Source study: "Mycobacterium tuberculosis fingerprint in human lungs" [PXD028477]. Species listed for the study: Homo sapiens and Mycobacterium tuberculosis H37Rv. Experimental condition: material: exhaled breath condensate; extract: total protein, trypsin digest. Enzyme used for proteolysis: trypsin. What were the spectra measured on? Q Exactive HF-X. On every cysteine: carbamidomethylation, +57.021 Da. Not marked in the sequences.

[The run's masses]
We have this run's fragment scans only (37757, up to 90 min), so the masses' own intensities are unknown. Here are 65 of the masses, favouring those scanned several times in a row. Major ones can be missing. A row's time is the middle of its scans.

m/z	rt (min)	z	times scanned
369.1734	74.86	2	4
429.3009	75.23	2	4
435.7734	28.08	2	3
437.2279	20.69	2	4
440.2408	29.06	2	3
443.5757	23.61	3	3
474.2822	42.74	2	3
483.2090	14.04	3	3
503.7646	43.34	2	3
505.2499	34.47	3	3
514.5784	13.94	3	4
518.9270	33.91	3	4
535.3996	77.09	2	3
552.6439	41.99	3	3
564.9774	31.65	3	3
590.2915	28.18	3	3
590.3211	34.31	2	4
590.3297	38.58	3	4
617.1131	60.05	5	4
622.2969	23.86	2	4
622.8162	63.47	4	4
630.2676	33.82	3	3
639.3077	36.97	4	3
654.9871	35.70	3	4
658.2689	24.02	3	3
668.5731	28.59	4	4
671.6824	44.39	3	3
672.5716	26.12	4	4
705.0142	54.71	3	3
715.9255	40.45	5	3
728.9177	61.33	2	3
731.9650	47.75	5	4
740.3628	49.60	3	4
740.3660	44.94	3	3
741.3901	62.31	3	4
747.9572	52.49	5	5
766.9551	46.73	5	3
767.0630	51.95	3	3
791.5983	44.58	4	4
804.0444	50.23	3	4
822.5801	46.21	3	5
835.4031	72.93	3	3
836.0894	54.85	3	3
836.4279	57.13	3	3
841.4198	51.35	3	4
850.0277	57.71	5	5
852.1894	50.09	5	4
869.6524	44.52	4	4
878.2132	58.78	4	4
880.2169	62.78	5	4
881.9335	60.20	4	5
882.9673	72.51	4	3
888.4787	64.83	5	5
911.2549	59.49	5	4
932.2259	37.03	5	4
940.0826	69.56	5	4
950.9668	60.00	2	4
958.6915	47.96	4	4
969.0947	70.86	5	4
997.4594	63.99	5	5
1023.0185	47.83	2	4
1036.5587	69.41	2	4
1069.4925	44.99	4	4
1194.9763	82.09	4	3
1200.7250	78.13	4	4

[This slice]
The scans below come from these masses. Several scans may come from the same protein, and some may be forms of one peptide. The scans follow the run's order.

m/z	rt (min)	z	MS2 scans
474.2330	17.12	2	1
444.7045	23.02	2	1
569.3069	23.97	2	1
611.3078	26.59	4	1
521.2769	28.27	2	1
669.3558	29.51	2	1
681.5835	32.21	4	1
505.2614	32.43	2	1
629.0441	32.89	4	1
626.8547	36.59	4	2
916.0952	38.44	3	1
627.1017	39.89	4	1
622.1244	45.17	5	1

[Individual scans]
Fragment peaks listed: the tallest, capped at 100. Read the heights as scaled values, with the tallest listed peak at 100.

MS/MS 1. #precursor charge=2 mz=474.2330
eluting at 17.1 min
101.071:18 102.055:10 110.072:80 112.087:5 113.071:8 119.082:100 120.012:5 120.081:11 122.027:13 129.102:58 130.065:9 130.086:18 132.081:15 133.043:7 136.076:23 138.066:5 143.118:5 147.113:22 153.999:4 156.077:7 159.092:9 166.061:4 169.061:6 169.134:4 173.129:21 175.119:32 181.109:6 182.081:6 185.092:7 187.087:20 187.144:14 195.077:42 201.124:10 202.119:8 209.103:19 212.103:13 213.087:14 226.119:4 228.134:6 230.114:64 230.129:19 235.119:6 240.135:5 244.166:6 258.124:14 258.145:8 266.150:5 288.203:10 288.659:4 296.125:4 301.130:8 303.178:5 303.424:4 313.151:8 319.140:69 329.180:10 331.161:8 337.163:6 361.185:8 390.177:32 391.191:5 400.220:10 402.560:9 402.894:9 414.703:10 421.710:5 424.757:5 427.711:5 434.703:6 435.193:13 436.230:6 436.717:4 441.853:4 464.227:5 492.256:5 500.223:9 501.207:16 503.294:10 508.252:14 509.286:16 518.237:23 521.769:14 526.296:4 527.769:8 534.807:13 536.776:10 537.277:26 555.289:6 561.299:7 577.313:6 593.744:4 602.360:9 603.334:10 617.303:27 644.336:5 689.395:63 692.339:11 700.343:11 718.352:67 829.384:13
Putative peptide: TQTVQAHY - 99%
Explained peaks: [(182.081, "y1"), (319.140, "y2"), (390.177, "y3"), (518.237, "y4"), (617.303, "y5"), (718.352, "y6"), (230.114, "b2"), (331.161, "b3"), (301.130, "y2-H2O"), (500.223, "y4-H2O"), (501.207, "y4-NH3"), (700.343, "y6-H2O"), (829.384, "y7-NH3"), (414.703, "y7-H2O++"), (212.103, "b2-H2O"), (213.087, "b2-NH3"), (313.151, "b3-H2O"), (202.119, "a2"), (329.180, "internal QTV"), (337.163, "internal QAH"), (400.220, "internal TVQA"), (436.230, "internal VQAH"), (101.071, "Q immonium"), (110.072, "H immonium"), (136.076, "Y immonium")]

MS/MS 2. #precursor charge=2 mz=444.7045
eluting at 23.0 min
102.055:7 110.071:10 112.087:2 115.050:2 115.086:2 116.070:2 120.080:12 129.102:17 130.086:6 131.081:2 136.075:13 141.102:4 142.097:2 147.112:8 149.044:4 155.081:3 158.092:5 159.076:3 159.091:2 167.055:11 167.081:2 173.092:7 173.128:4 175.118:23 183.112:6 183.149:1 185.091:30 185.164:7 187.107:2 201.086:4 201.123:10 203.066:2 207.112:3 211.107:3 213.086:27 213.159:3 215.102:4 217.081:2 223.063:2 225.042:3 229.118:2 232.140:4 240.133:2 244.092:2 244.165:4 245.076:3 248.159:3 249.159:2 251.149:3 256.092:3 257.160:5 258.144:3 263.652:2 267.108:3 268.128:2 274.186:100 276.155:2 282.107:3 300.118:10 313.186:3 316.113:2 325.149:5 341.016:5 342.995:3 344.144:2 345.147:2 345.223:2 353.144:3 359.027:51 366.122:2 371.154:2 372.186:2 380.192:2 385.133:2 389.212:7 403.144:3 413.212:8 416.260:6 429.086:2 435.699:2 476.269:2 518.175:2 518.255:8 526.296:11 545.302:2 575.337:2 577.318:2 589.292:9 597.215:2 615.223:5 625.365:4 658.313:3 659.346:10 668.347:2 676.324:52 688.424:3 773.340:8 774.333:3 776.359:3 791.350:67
Putative peptide: PDSAEDVR - 99%
Explained peaks: [(175.118, "y1"), (274.186, "y2"), (389.212, "y3"), (518.255, "y4"), (589.292, "y5"), (676.324, "y6"), (791.350, "y7"), (213.086, "b2"), (300.118, "b3"), (371.154, "b4"), (615.223, "b6"), (158.092, "y1-NH3"), (257.160, "y2-NH3"), (372.186, "y3-NH3"), (658.313, "y6-H2O"), (773.340, "y7-H2O"), (282.107, "b3-H2O"), (353.144, "b4-H2O"), (597.215, "b6-H2O"), (185.091, "a2"), (435.699, "precursor-H2O++"), (131.081, "internal SA-CO"), (159.076, "internal SA"), (173.092, "internal AE-CO"), (187.107, "internal DV-CO"), (201.086, "internal AE"), (203.066, "internal DS"), (215.102, "internal DV"), (217.081, "internal ED-CO"), (245.076, "internal ED"), (316.113, "internal AED"), (344.144, "internal EDV"), (403.144, "internal DSAE"), (102.055, "E immonium"), (112.087, "R-NH3 immonium")]

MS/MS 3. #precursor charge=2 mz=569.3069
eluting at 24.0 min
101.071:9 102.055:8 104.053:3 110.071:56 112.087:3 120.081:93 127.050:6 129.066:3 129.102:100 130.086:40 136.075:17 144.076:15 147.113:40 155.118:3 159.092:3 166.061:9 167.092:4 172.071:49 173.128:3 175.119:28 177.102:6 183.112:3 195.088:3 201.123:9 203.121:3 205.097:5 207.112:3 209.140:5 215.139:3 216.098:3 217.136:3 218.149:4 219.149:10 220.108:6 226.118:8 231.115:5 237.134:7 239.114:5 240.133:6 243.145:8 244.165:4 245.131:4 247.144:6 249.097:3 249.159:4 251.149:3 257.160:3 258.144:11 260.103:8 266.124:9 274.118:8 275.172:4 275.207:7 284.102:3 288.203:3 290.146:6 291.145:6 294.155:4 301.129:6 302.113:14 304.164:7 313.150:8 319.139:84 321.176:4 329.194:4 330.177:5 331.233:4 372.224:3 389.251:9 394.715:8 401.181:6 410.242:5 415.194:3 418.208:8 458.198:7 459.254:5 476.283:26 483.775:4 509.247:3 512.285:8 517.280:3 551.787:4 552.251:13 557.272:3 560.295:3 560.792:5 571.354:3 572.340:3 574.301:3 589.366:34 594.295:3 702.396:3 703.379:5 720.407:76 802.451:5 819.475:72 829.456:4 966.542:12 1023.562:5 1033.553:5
Putative peptide: NGFVMLSNKK - 99%
Explained peaks: [(147.113, "y1"), (275.207, "y2"), (389.251, "y3"), (476.283, "y4"), (589.366, "y5"), (720.407, "y6"), (819.475, "y7"), (410.242, "y7++"), (966.542, "y8"), (483.775, "y8++"), (1023.562, "y9"), (512.285, "y9++"), (172.071, "b2"), (319.139, "b3"), (418.208, "b4"), (129.102, "y1-H2O"), (130.086, "y1-NH3"), (372.224, "y3-NH3"), (459.254, "y4-NH3"), (571.354, "y5-H2O"), (572.340, "y5-NH3"), (702.396, "y6-H2O"), (703.379, "y6-NH3"), (802.451, "y7-NH3"), (301.129, "b3-H2O"), (302.113, "b3-NH3"), (401.181, "b4-NH3"), (144.076, "a2"), (291.145, "a3"), (560.792, "precursor-NH3++"), (173.128, "internal LS-CO"), (177.102, "internal GF-CO"), (183.112, "internal LS-H2O"), (201.123, "internal LS"), (203.121, "internal VM-CO"), (205.097, "internal GF"), (217.136, "internal ML-CO"), (219.149, "internal FV-CO"), (231.115, "internal VM"), (243.145, "internal NK"), (245.131, "internal ML"), (247.144, "internal FV"), (304.164, "internal GFV"), (330.177, "internal SNK"), (104.053, "M immonium"), (120.081, "F immonium")]

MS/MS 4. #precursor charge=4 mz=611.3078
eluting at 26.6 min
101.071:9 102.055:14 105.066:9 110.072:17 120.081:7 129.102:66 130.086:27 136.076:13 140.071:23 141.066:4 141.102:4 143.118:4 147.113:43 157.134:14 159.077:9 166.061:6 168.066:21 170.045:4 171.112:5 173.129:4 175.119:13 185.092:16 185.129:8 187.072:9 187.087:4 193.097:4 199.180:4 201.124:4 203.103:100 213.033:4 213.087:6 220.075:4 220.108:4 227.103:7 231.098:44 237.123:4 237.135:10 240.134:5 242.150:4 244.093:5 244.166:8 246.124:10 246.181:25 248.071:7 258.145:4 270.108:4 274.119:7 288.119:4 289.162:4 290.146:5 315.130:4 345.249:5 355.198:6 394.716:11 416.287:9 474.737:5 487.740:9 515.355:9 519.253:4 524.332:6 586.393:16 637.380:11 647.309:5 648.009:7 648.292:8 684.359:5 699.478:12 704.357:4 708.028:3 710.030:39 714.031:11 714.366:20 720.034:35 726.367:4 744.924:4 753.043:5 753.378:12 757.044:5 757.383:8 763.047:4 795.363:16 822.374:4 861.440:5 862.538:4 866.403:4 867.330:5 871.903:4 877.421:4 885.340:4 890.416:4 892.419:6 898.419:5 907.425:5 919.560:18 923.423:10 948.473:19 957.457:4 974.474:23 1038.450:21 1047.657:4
Putative peptide: not identified

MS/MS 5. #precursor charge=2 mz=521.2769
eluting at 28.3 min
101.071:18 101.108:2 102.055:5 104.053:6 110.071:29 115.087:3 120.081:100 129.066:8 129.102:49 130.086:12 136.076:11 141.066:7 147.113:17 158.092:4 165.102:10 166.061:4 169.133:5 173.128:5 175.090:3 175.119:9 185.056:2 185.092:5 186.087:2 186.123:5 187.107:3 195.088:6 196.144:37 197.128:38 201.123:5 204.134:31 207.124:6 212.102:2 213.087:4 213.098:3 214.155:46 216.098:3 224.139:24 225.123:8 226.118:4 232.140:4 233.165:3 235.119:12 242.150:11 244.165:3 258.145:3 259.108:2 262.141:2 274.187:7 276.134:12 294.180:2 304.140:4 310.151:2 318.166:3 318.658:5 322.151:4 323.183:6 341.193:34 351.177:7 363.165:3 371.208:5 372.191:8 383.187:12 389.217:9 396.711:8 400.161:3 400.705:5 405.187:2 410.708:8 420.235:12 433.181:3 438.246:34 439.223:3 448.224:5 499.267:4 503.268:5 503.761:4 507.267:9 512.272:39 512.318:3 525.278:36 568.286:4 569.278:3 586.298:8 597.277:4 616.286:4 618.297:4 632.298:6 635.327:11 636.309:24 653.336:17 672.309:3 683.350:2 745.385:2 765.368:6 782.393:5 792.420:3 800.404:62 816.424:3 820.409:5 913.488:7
Putative peptide: QLFQSPHGK - 99%
Explained peaks: [(147.113, "y1"), (204.134, "y2"), (341.193, "y3"), (438.246, "y4"), (525.278, "y5"), (653.336, "y6"), (800.404, "y7"), (400.705, "y7++"), (913.488, "y8"), (242.150, "b2"), (389.217, "b3"), (448.224, "b8++"), (129.102, "y1-H2O"), (130.086, "y1-NH3"), (186.123, "y2-H2O"), (187.107, "y2-NH3"), (323.183, "y3-H2O"), (420.235, "y4-H2O"), (507.267, "y5-H2O"), (635.327, "y6-H2O"), (636.309, "y6-NH3"), (318.166, "y6-H2O++"), (318.658, "y6-NH3++"), (782.393, "y7-H2O"), (224.139, "b2-H2O"), (225.123, "b2-NH3"), (371.208, "b3-H2O"), (372.191, "b3-NH3"), (499.267, "b4-H2O"), (586.298, "b5-H2O"), (683.350, "b6-H2O"), (820.409, "b7-H2O"), (410.708, "b7-H2O++"), (439.223, "b8-H2O++"), (101.071, "a1"), (214.155, "a2"), (512.272, "precursor-H2O++"), (185.092, "internal SP"), (195.088, "internal HG"), (207.124, "internal PH-CO"), (216.098, "internal QS"), (235.119, "internal PH"), (276.134, "internal FQ"), (304.140, "internal SPH-H2O"), (322.151, "internal SPH"), (363.165, "internal FQS"), (101.108, "K immonium"), (110.071, "H immonium"), (120.081, "F immonium")]

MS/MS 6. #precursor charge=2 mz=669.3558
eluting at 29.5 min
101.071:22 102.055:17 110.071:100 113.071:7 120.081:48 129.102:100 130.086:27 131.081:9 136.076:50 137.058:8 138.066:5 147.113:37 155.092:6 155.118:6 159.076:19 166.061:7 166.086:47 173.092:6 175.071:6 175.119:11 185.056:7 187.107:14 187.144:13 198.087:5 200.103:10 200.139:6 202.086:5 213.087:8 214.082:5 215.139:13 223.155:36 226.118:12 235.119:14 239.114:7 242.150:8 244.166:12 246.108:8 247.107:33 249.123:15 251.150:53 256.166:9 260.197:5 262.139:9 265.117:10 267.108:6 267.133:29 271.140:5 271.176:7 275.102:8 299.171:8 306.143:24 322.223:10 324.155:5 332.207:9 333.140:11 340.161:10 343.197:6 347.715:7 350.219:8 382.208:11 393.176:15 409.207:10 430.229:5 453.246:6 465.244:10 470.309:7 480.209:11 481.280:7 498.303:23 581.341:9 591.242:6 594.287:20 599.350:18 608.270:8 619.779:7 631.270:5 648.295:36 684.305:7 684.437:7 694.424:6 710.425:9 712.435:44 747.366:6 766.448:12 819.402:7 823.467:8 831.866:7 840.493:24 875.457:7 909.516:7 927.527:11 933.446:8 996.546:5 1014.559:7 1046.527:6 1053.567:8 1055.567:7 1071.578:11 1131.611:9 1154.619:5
Putative peptide: KAAQVTIQSSGTF - 99%
Explained peaks: [(166.086, "y1"), (267.133, "y2"), (324.155, "y3"), (200.139, "b2"), (271.176, "b3"), (498.303, "b5"), (599.350, "b6"), (712.435, "b7"), (840.493, "b8"), (927.527, "b9"), (1014.559, "b10"), (1071.578, "b11"), (249.123, "y2-H2O"), (306.143, "y3-H2O"), (393.176, "y4-H2O"), (480.209, "y5-H2O"), (608.270, "y6-H2O"), (382.208, "b4-NH3"), (481.280, "b5-NH3"), (581.341, "b6-H2O"), (694.424, "b7-H2O"), (347.715, "b7-H2O++"), (823.467, "b8-NH3"), (909.516, "b9-H2O"), (996.546, "b10-H2O"), (1053.567, "b11-H2O"), (1154.619, "b12-H2O"), (470.309, "a5"), (684.437, "a7"), (246.108, "internal SGT"), (271.140, "internal AAQ"), (299.171, "internal AQV"), (333.140, "internal SSGT"), (343.197, "internal TIQ"), (430.229, "internal TIQS"), (101.071, "Q immonium"), (120.081, "F immonium")]

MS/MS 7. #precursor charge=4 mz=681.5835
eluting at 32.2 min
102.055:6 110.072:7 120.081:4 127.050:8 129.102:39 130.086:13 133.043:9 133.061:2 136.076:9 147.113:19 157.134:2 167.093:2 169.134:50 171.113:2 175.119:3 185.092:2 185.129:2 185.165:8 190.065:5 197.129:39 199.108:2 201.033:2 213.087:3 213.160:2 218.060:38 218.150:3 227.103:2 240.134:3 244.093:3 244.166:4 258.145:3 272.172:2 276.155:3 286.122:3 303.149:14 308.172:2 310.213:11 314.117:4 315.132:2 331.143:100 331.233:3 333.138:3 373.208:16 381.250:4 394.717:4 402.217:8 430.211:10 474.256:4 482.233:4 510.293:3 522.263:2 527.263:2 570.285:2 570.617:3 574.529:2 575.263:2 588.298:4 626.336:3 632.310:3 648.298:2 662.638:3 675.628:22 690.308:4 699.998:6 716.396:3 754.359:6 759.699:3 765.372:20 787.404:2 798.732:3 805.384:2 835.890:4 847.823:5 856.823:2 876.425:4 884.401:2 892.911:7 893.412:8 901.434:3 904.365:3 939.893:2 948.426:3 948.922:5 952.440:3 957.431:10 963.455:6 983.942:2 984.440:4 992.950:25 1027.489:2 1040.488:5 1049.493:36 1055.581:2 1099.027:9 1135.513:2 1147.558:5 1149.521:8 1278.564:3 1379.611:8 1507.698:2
Putative peptide: CGLVPVLAENYKTEGESCKNTPEK - 99%
Explained peaks: [(147.113, "y1"), (276.155, "y2"), (373.208, "y3"), (474.256, "y4"), (588.298, "y5"), (716.396, "y6"), (876.425, "y7"), (963.455, "y8"), (482.233, "y8++"), (1149.521, "y10"), (575.263, "y10++"), (1278.564, "y11"), (1379.611, "y12"), (690.308, "y12++"), (1507.698, "y13"), (754.359, "y13++"), (835.890, "y14++"), (892.911, "y15++"), (957.431, "y16++"), (992.950, "y17++"), (1049.493, "y18++"), (699.998, "y18+++"), (1099.027, "y19++"), (1147.558, "y20++"), (765.372, "y20+++"), (218.060, "b2"), (331.143, "b3"), (430.211, "b4"), (527.263, "b5"), (626.336, "b6"), (129.102, "y1-H2O"), (130.086, "y1-NH3"), (258.145, "y2-H2O"), (570.285, "y5-H2O"), (884.401, "y15-NH3++"), (948.426, "y16-H2O++"), (948.922, "y16-NH3++"), (983.942, "y17-H2O++"), (984.440, "y17-NH3++"), (1040.488, "y18-H2O++"), (133.043, "a1"), (190.065, "a2"), (303.149, "a3"), (402.217, "a4"), (157.134, "internal LA-CO"), (169.134, "internal VP-CO"), (171.113, "internal GL"), (185.129, "internal LA"), (185.165, "internal LV-CO"), (197.129, "internal VP"), (199.108, "internal TP"), (213.160, "internal LV"), (227.103, "internal PE"), (244.093, "internal EN"), (310.213, "internal LVP"), (315.132, "internal AEN"), (381.250, "internal PVLA"), (510.293, "internal PVLAE"), (102.055, "E immonium"), (136.076, "Y immonium"), (893.412, "y15++ isotope")]

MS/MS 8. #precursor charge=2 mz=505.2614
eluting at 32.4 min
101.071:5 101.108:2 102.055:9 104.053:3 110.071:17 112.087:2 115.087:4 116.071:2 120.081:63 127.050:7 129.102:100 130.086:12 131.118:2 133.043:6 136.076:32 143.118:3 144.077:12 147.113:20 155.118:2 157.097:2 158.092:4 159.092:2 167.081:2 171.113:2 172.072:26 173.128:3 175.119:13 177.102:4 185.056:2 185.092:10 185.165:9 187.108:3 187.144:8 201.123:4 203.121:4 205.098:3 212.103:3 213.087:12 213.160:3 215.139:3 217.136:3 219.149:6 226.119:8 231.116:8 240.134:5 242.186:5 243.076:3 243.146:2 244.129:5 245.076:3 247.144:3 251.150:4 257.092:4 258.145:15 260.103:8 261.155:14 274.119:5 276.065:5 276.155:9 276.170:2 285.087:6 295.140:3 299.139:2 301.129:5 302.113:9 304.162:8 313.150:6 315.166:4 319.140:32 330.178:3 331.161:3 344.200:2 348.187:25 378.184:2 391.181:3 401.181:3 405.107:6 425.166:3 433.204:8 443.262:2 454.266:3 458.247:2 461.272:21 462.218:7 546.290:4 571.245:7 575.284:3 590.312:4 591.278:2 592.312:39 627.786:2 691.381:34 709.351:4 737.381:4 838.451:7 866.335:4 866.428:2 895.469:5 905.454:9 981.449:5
Compared with scan 3, this peptide measures about 128.09 Da lighter. The peaks in common include scan 3's b2, b3 and y1. Shifted by that mass: that scan's y3 to 261.155 (y2 here), y4 to 348.187 (y3 here), y5 to 461.272 (y4 here), y6 to 592.312 (y5 here), y7 to 691.381 (y6 here).
Putative peptide: NGFVMLSNK - 99%
Explained peaks: [(147.113, "y1"), (261.155, "y2"), (348.187, "y3"), (461.272, "y4"), (592.312, "y5"), (691.381, "y6"), (838.451, "y7"), (895.469, "y8"), (172.072, "b2"), (319.140, "b3"), (129.102, "y1-H2O"), (130.086, "y1-NH3"), (243.146, "y2-H2O"), (244.129, "y2-NH3"), (330.178, "y3-H2O"), (331.161, "y3-NH3"), (443.262, "y4-H2O"), (575.284, "y5-NH3"), (301.129, "b3-H2O"), (302.113, "b3-NH3"), (401.181, "b4-NH3"), (144.077, "a2"), (173.128, "internal LS-CO"), (177.102, "internal GF-CO"), (201.123, "internal LS"), (203.121, "internal VM-CO"), (205.098, "internal GF"), (219.149, "internal FV-CO"), (231.116, "internal VM"), (247.144, "internal FV"), (315.166, "internal LSN"), (344.200, "internal VML"), (378.184, "internal FVM"), (101.108, "K immonium"), (104.053, "M immonium"), (120.081, "F immonium")]

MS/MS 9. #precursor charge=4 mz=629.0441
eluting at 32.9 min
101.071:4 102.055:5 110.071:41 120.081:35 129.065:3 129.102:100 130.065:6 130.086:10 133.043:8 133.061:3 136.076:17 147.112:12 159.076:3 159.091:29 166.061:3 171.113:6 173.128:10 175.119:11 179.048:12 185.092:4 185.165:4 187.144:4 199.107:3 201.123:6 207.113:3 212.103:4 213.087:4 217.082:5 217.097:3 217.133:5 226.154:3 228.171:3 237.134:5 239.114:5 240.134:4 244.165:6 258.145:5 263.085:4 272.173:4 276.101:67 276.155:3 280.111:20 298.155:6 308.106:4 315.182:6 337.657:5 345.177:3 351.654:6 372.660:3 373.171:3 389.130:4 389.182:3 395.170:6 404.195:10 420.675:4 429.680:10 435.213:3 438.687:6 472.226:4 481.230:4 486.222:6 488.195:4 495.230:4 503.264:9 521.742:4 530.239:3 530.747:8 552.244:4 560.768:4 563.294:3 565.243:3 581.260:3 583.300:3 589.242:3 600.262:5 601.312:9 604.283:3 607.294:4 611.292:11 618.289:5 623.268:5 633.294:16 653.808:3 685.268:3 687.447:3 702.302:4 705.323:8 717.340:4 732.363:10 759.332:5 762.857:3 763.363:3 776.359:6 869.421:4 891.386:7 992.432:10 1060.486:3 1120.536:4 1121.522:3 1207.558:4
Putative peptide: CFKEHSSLAFWKTDASDVKPC - 99%
Explained peaks: [(179.048, "y1"), (276.101, "y2"), (404.195, "y3"), (503.264, "y4"), (618.289, "y5"), (705.323, "y6"), (776.359, "y7"), (891.386, "y8"), (992.432, "y9"), (1120.536, "y10"), (560.768, "y10++"), (653.808, "y11++"), (762.857, "y13++"), (308.106, "b2"), (565.243, "b4"), (702.302, "b5"), (351.654, "b5++"), (395.170, "b6++"), (438.687, "b7++"), (495.230, "b8++"), (1060.486, "b9"), (530.747, "b9++"), (1207.558, "b10"), (604.283, "b10++"), (759.332, "y7-NH3"), (429.680, "b7-H2O++"), (486.222, "b8-H2O++"), (521.742, "b9-H2O++"), (133.043, "a1"), (280.111, "a2"), (159.076, "internal AS"), (173.128, "internal SL-CO"), (201.123, "internal SL"), (217.082, "internal TD"), (226.154, "internal KP"), (228.171, "internal VK"), (240.134, "internal KE-H2O"), (258.145, "internal KE"), (315.182, "internal WK"), (345.177, "internal KTD"), (373.171, "internal ASDV"), (389.130, "internal DASD"), (563.294, "internal FWKT"), (102.055, "E immonium"), (110.071, "H immonium"), (120.081, "F immonium"), (159.091, "W immonium"), (763.363, "y13++ isotope")]

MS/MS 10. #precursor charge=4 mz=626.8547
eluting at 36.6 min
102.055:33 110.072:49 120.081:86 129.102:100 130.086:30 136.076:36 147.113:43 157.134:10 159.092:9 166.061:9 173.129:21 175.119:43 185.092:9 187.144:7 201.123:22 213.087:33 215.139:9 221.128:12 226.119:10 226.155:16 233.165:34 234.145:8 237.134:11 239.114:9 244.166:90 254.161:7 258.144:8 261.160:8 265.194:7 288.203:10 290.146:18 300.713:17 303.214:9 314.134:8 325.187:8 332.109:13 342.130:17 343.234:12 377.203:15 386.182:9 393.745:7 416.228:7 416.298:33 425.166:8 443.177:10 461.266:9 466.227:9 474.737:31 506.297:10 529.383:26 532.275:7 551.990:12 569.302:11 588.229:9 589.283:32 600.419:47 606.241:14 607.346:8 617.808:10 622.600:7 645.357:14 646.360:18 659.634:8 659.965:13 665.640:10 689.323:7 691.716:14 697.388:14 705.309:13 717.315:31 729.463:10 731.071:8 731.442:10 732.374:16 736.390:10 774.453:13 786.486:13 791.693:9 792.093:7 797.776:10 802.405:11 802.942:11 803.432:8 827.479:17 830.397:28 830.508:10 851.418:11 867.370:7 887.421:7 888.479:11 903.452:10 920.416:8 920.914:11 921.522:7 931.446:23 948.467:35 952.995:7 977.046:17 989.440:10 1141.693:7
Putative peptide: ISLTHSLTRVPINDGNGEAILKR - 99%
Explained peaks: [(175.119, "y1"), (303.214, "y2"), (416.298, "y3"), (529.383, "y4"), (265.194, "y4++"), (600.419, "y5"), (300.713, "y5++"), (729.463, "y6"), (786.486, "y7"), (393.745, "y7++"), (977.046, "y18++"), (697.388, "y19+++"), (731.071, "y20+++"), (797.776, "y22+++"), (201.123, "b2"), (802.942, "b15++"), (888.479, "b17++"), (952.995, "b18++"), (173.129, "a2"), (622.600, "precursor-NH3++++"), (325.187, "internal PIN"), (102.055, "E immonium"), (110.072, "H immonium")]

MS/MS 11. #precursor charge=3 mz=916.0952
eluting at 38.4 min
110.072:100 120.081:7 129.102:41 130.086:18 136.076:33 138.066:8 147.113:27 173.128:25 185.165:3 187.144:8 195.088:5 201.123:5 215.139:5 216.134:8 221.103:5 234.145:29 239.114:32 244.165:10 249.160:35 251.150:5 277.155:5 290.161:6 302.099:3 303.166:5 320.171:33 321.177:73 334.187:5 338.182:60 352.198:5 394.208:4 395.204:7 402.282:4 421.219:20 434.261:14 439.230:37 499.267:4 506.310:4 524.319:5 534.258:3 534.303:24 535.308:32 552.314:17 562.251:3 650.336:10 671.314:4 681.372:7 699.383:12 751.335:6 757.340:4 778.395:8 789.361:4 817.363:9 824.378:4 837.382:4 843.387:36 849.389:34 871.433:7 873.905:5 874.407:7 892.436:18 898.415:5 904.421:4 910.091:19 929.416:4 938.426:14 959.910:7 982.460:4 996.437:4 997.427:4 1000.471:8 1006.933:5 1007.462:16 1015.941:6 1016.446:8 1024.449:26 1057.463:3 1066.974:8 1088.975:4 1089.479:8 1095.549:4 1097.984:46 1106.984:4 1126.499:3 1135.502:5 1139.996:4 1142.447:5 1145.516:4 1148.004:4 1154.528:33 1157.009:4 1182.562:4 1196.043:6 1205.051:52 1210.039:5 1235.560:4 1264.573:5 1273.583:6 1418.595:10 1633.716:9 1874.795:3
Putative peptide: no confident match

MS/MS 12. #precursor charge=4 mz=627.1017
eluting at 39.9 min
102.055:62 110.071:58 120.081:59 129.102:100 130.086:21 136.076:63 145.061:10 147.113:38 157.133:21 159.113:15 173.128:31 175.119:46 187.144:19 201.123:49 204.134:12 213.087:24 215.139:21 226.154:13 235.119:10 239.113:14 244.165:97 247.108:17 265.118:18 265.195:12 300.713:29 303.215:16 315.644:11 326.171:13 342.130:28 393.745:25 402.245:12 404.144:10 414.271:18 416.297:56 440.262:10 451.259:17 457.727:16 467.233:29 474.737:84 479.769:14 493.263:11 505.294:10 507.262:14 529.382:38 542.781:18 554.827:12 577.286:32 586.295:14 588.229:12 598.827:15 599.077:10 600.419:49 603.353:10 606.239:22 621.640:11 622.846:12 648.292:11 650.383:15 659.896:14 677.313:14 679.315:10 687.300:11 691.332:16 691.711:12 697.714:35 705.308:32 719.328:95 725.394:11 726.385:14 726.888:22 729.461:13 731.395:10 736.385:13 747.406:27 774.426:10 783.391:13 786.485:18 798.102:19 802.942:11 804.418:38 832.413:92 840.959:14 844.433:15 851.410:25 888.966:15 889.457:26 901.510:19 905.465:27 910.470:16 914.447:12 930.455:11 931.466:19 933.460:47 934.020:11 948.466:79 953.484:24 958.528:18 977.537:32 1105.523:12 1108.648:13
Compared with scan 10, this peptide measures about 0.99 Da heavier. Shared peaks include that scan's y3, y4, y4++, y5, y5++, y6, y7 and y7++. Moved by the same mass, divided by the ion's charge: scan 10's b17++ to 888.966, b18++ to 953.484, y18++ to 977.537, y19+++ to 697.714, y20+++ to 731.395.
Putative peptide: ISLTHSLTRVPINDGN[Deamidated]GEAILKR - 99%
Explained peaks: [(175.119, "y1"), (303.215, "y2"), (416.297, "y3"), (529.382, "y4"), (265.195, "y4++"), (600.419, "y5"), (300.713, "y5++"), (729.461, "y6"), (786.485, "y7"), (393.745, "y7++"), (901.510, "y8"), (451.259, "y8++"), (958.528, "y9"), (479.769, "y9++"), (934.020, "y17++"), (977.537, "y18++"), (697.714, "y19+++"), (731.395, "y20+++"), (798.102, "y22+++"), (598.827, "y22++++"), (201.123, "b2"), (505.294, "b9++"), (1108.648, "b10"), (554.827, "b10++"), (603.353, "b11++"), (659.896, "b12++"), (440.262, "b12+++"), (774.426, "b14++"), (802.942, "b15++"), (888.966, "b17++"), (953.484, "b18++"), (173.128, "a2"), (622.846, "precursor-NH3++++"), (102.055, "E immonium"), (110.071, "H immonium"), (599.077, "y22++++ isotope")]

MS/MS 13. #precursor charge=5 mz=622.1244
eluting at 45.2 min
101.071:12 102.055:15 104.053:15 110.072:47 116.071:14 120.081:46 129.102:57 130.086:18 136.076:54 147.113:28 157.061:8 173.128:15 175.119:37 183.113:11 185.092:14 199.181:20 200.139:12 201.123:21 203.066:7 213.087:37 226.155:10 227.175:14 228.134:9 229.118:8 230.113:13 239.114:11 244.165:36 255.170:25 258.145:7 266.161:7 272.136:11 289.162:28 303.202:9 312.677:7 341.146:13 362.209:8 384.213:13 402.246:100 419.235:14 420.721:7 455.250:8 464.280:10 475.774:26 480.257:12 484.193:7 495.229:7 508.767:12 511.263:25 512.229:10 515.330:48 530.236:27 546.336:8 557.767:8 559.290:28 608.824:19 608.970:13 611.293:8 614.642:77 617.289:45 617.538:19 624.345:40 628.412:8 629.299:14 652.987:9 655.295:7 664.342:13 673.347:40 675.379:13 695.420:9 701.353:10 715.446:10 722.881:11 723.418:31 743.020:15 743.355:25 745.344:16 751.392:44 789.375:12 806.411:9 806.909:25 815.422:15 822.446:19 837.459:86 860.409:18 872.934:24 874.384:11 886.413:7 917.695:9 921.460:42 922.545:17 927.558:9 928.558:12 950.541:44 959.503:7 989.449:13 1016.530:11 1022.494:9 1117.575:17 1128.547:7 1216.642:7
Putative peptide: RPQELVNLLSDPDQGVEVTGHFETAKAR - 99%
Explained peaks: [(175.119, "y1"), (546.336, "y5"), (675.379, "y6"), (822.446, "y7"), (959.503, "y8"), (480.257, "y8++"), (1016.530, "y9"), (508.767, "y9++"), (1117.575, "y10"), (559.290, "y10++"), (1216.642, "y11"), (608.824, "y11++"), (673.347, "y12++"), (722.881, "y13++"), (751.392, "y14++"), (815.422, "y15++"), (872.934, "y16++"), (921.460, "y17++"), (614.642, "y17+++"), (652.987, "y18+++"), (1022.494, "y19++"), (511.263, "b4"), (624.345, "b5"), (312.677, "b5++"), (723.418, "b6"), (362.209, "b6++"), (837.459, "b7"), (419.235, "b7++"), (950.541, "b8"), (475.774, "b8++"), (664.342, "y12-H2O++"), (806.411, "y15-H2O++"), (806.909, "y15-NH3++"), (695.420, "a6"), (922.545, "a8"), (173.128, "internal LS-CO"), (183.113, "internal LS-H2O"), (185.092, "internal DP-CO"), (199.181, "internal LL-CO"), (200.139, "internal AK"), (201.123, "internal LS"), (203.066, "internal SD"), (213.087, "internal DP"), (227.175, "internal LL"), (228.134, "internal NL"), (229.118, "internal VE"), (258.145, "internal VTG"), (341.146, "internal PDQ"), (101.071, "Q immonium"), (102.055, "E immonium"), (110.072, "H immonium"), (120.081, "F immonium")]

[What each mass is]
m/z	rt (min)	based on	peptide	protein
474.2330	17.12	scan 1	TQTVQAHY	A2M
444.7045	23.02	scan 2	PDSAEDVR	-
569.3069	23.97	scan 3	NGFVMLSNKK	PROS1
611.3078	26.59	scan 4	unknown	-
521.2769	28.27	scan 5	QLFQSPHGK	-
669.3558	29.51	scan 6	KAAQVTIQSSGTF	A2M
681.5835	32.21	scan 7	CGLVPVLAENYKTEGESCKNTPEK	-
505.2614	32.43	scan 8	NGFVMLSNK	PROS1
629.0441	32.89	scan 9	CFKEHSSLAFWKTDASDVKPC	-
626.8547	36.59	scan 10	ISLTHSLTRVPINDGNGEAILKR	-
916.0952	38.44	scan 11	unknown	-
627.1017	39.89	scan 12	ISLTHSLTRVPINDGN[Deamidated]GEAILKR	-
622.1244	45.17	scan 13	RPQELVNLLSDPDQGVEVTGHFETAKAR	-

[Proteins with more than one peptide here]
- Scans 1 and 6: 2 peptides of Alpha-2-macroglobulin (A2M, P01023). These scans cover residues 473-480 and 1274-1286 of its 1474 residues.
- Scans 3 and 8: 2 peptides of Vitamin K-dependent protein S (PROS1, P07225). These scans cover residues 188-197 of its 676 residues.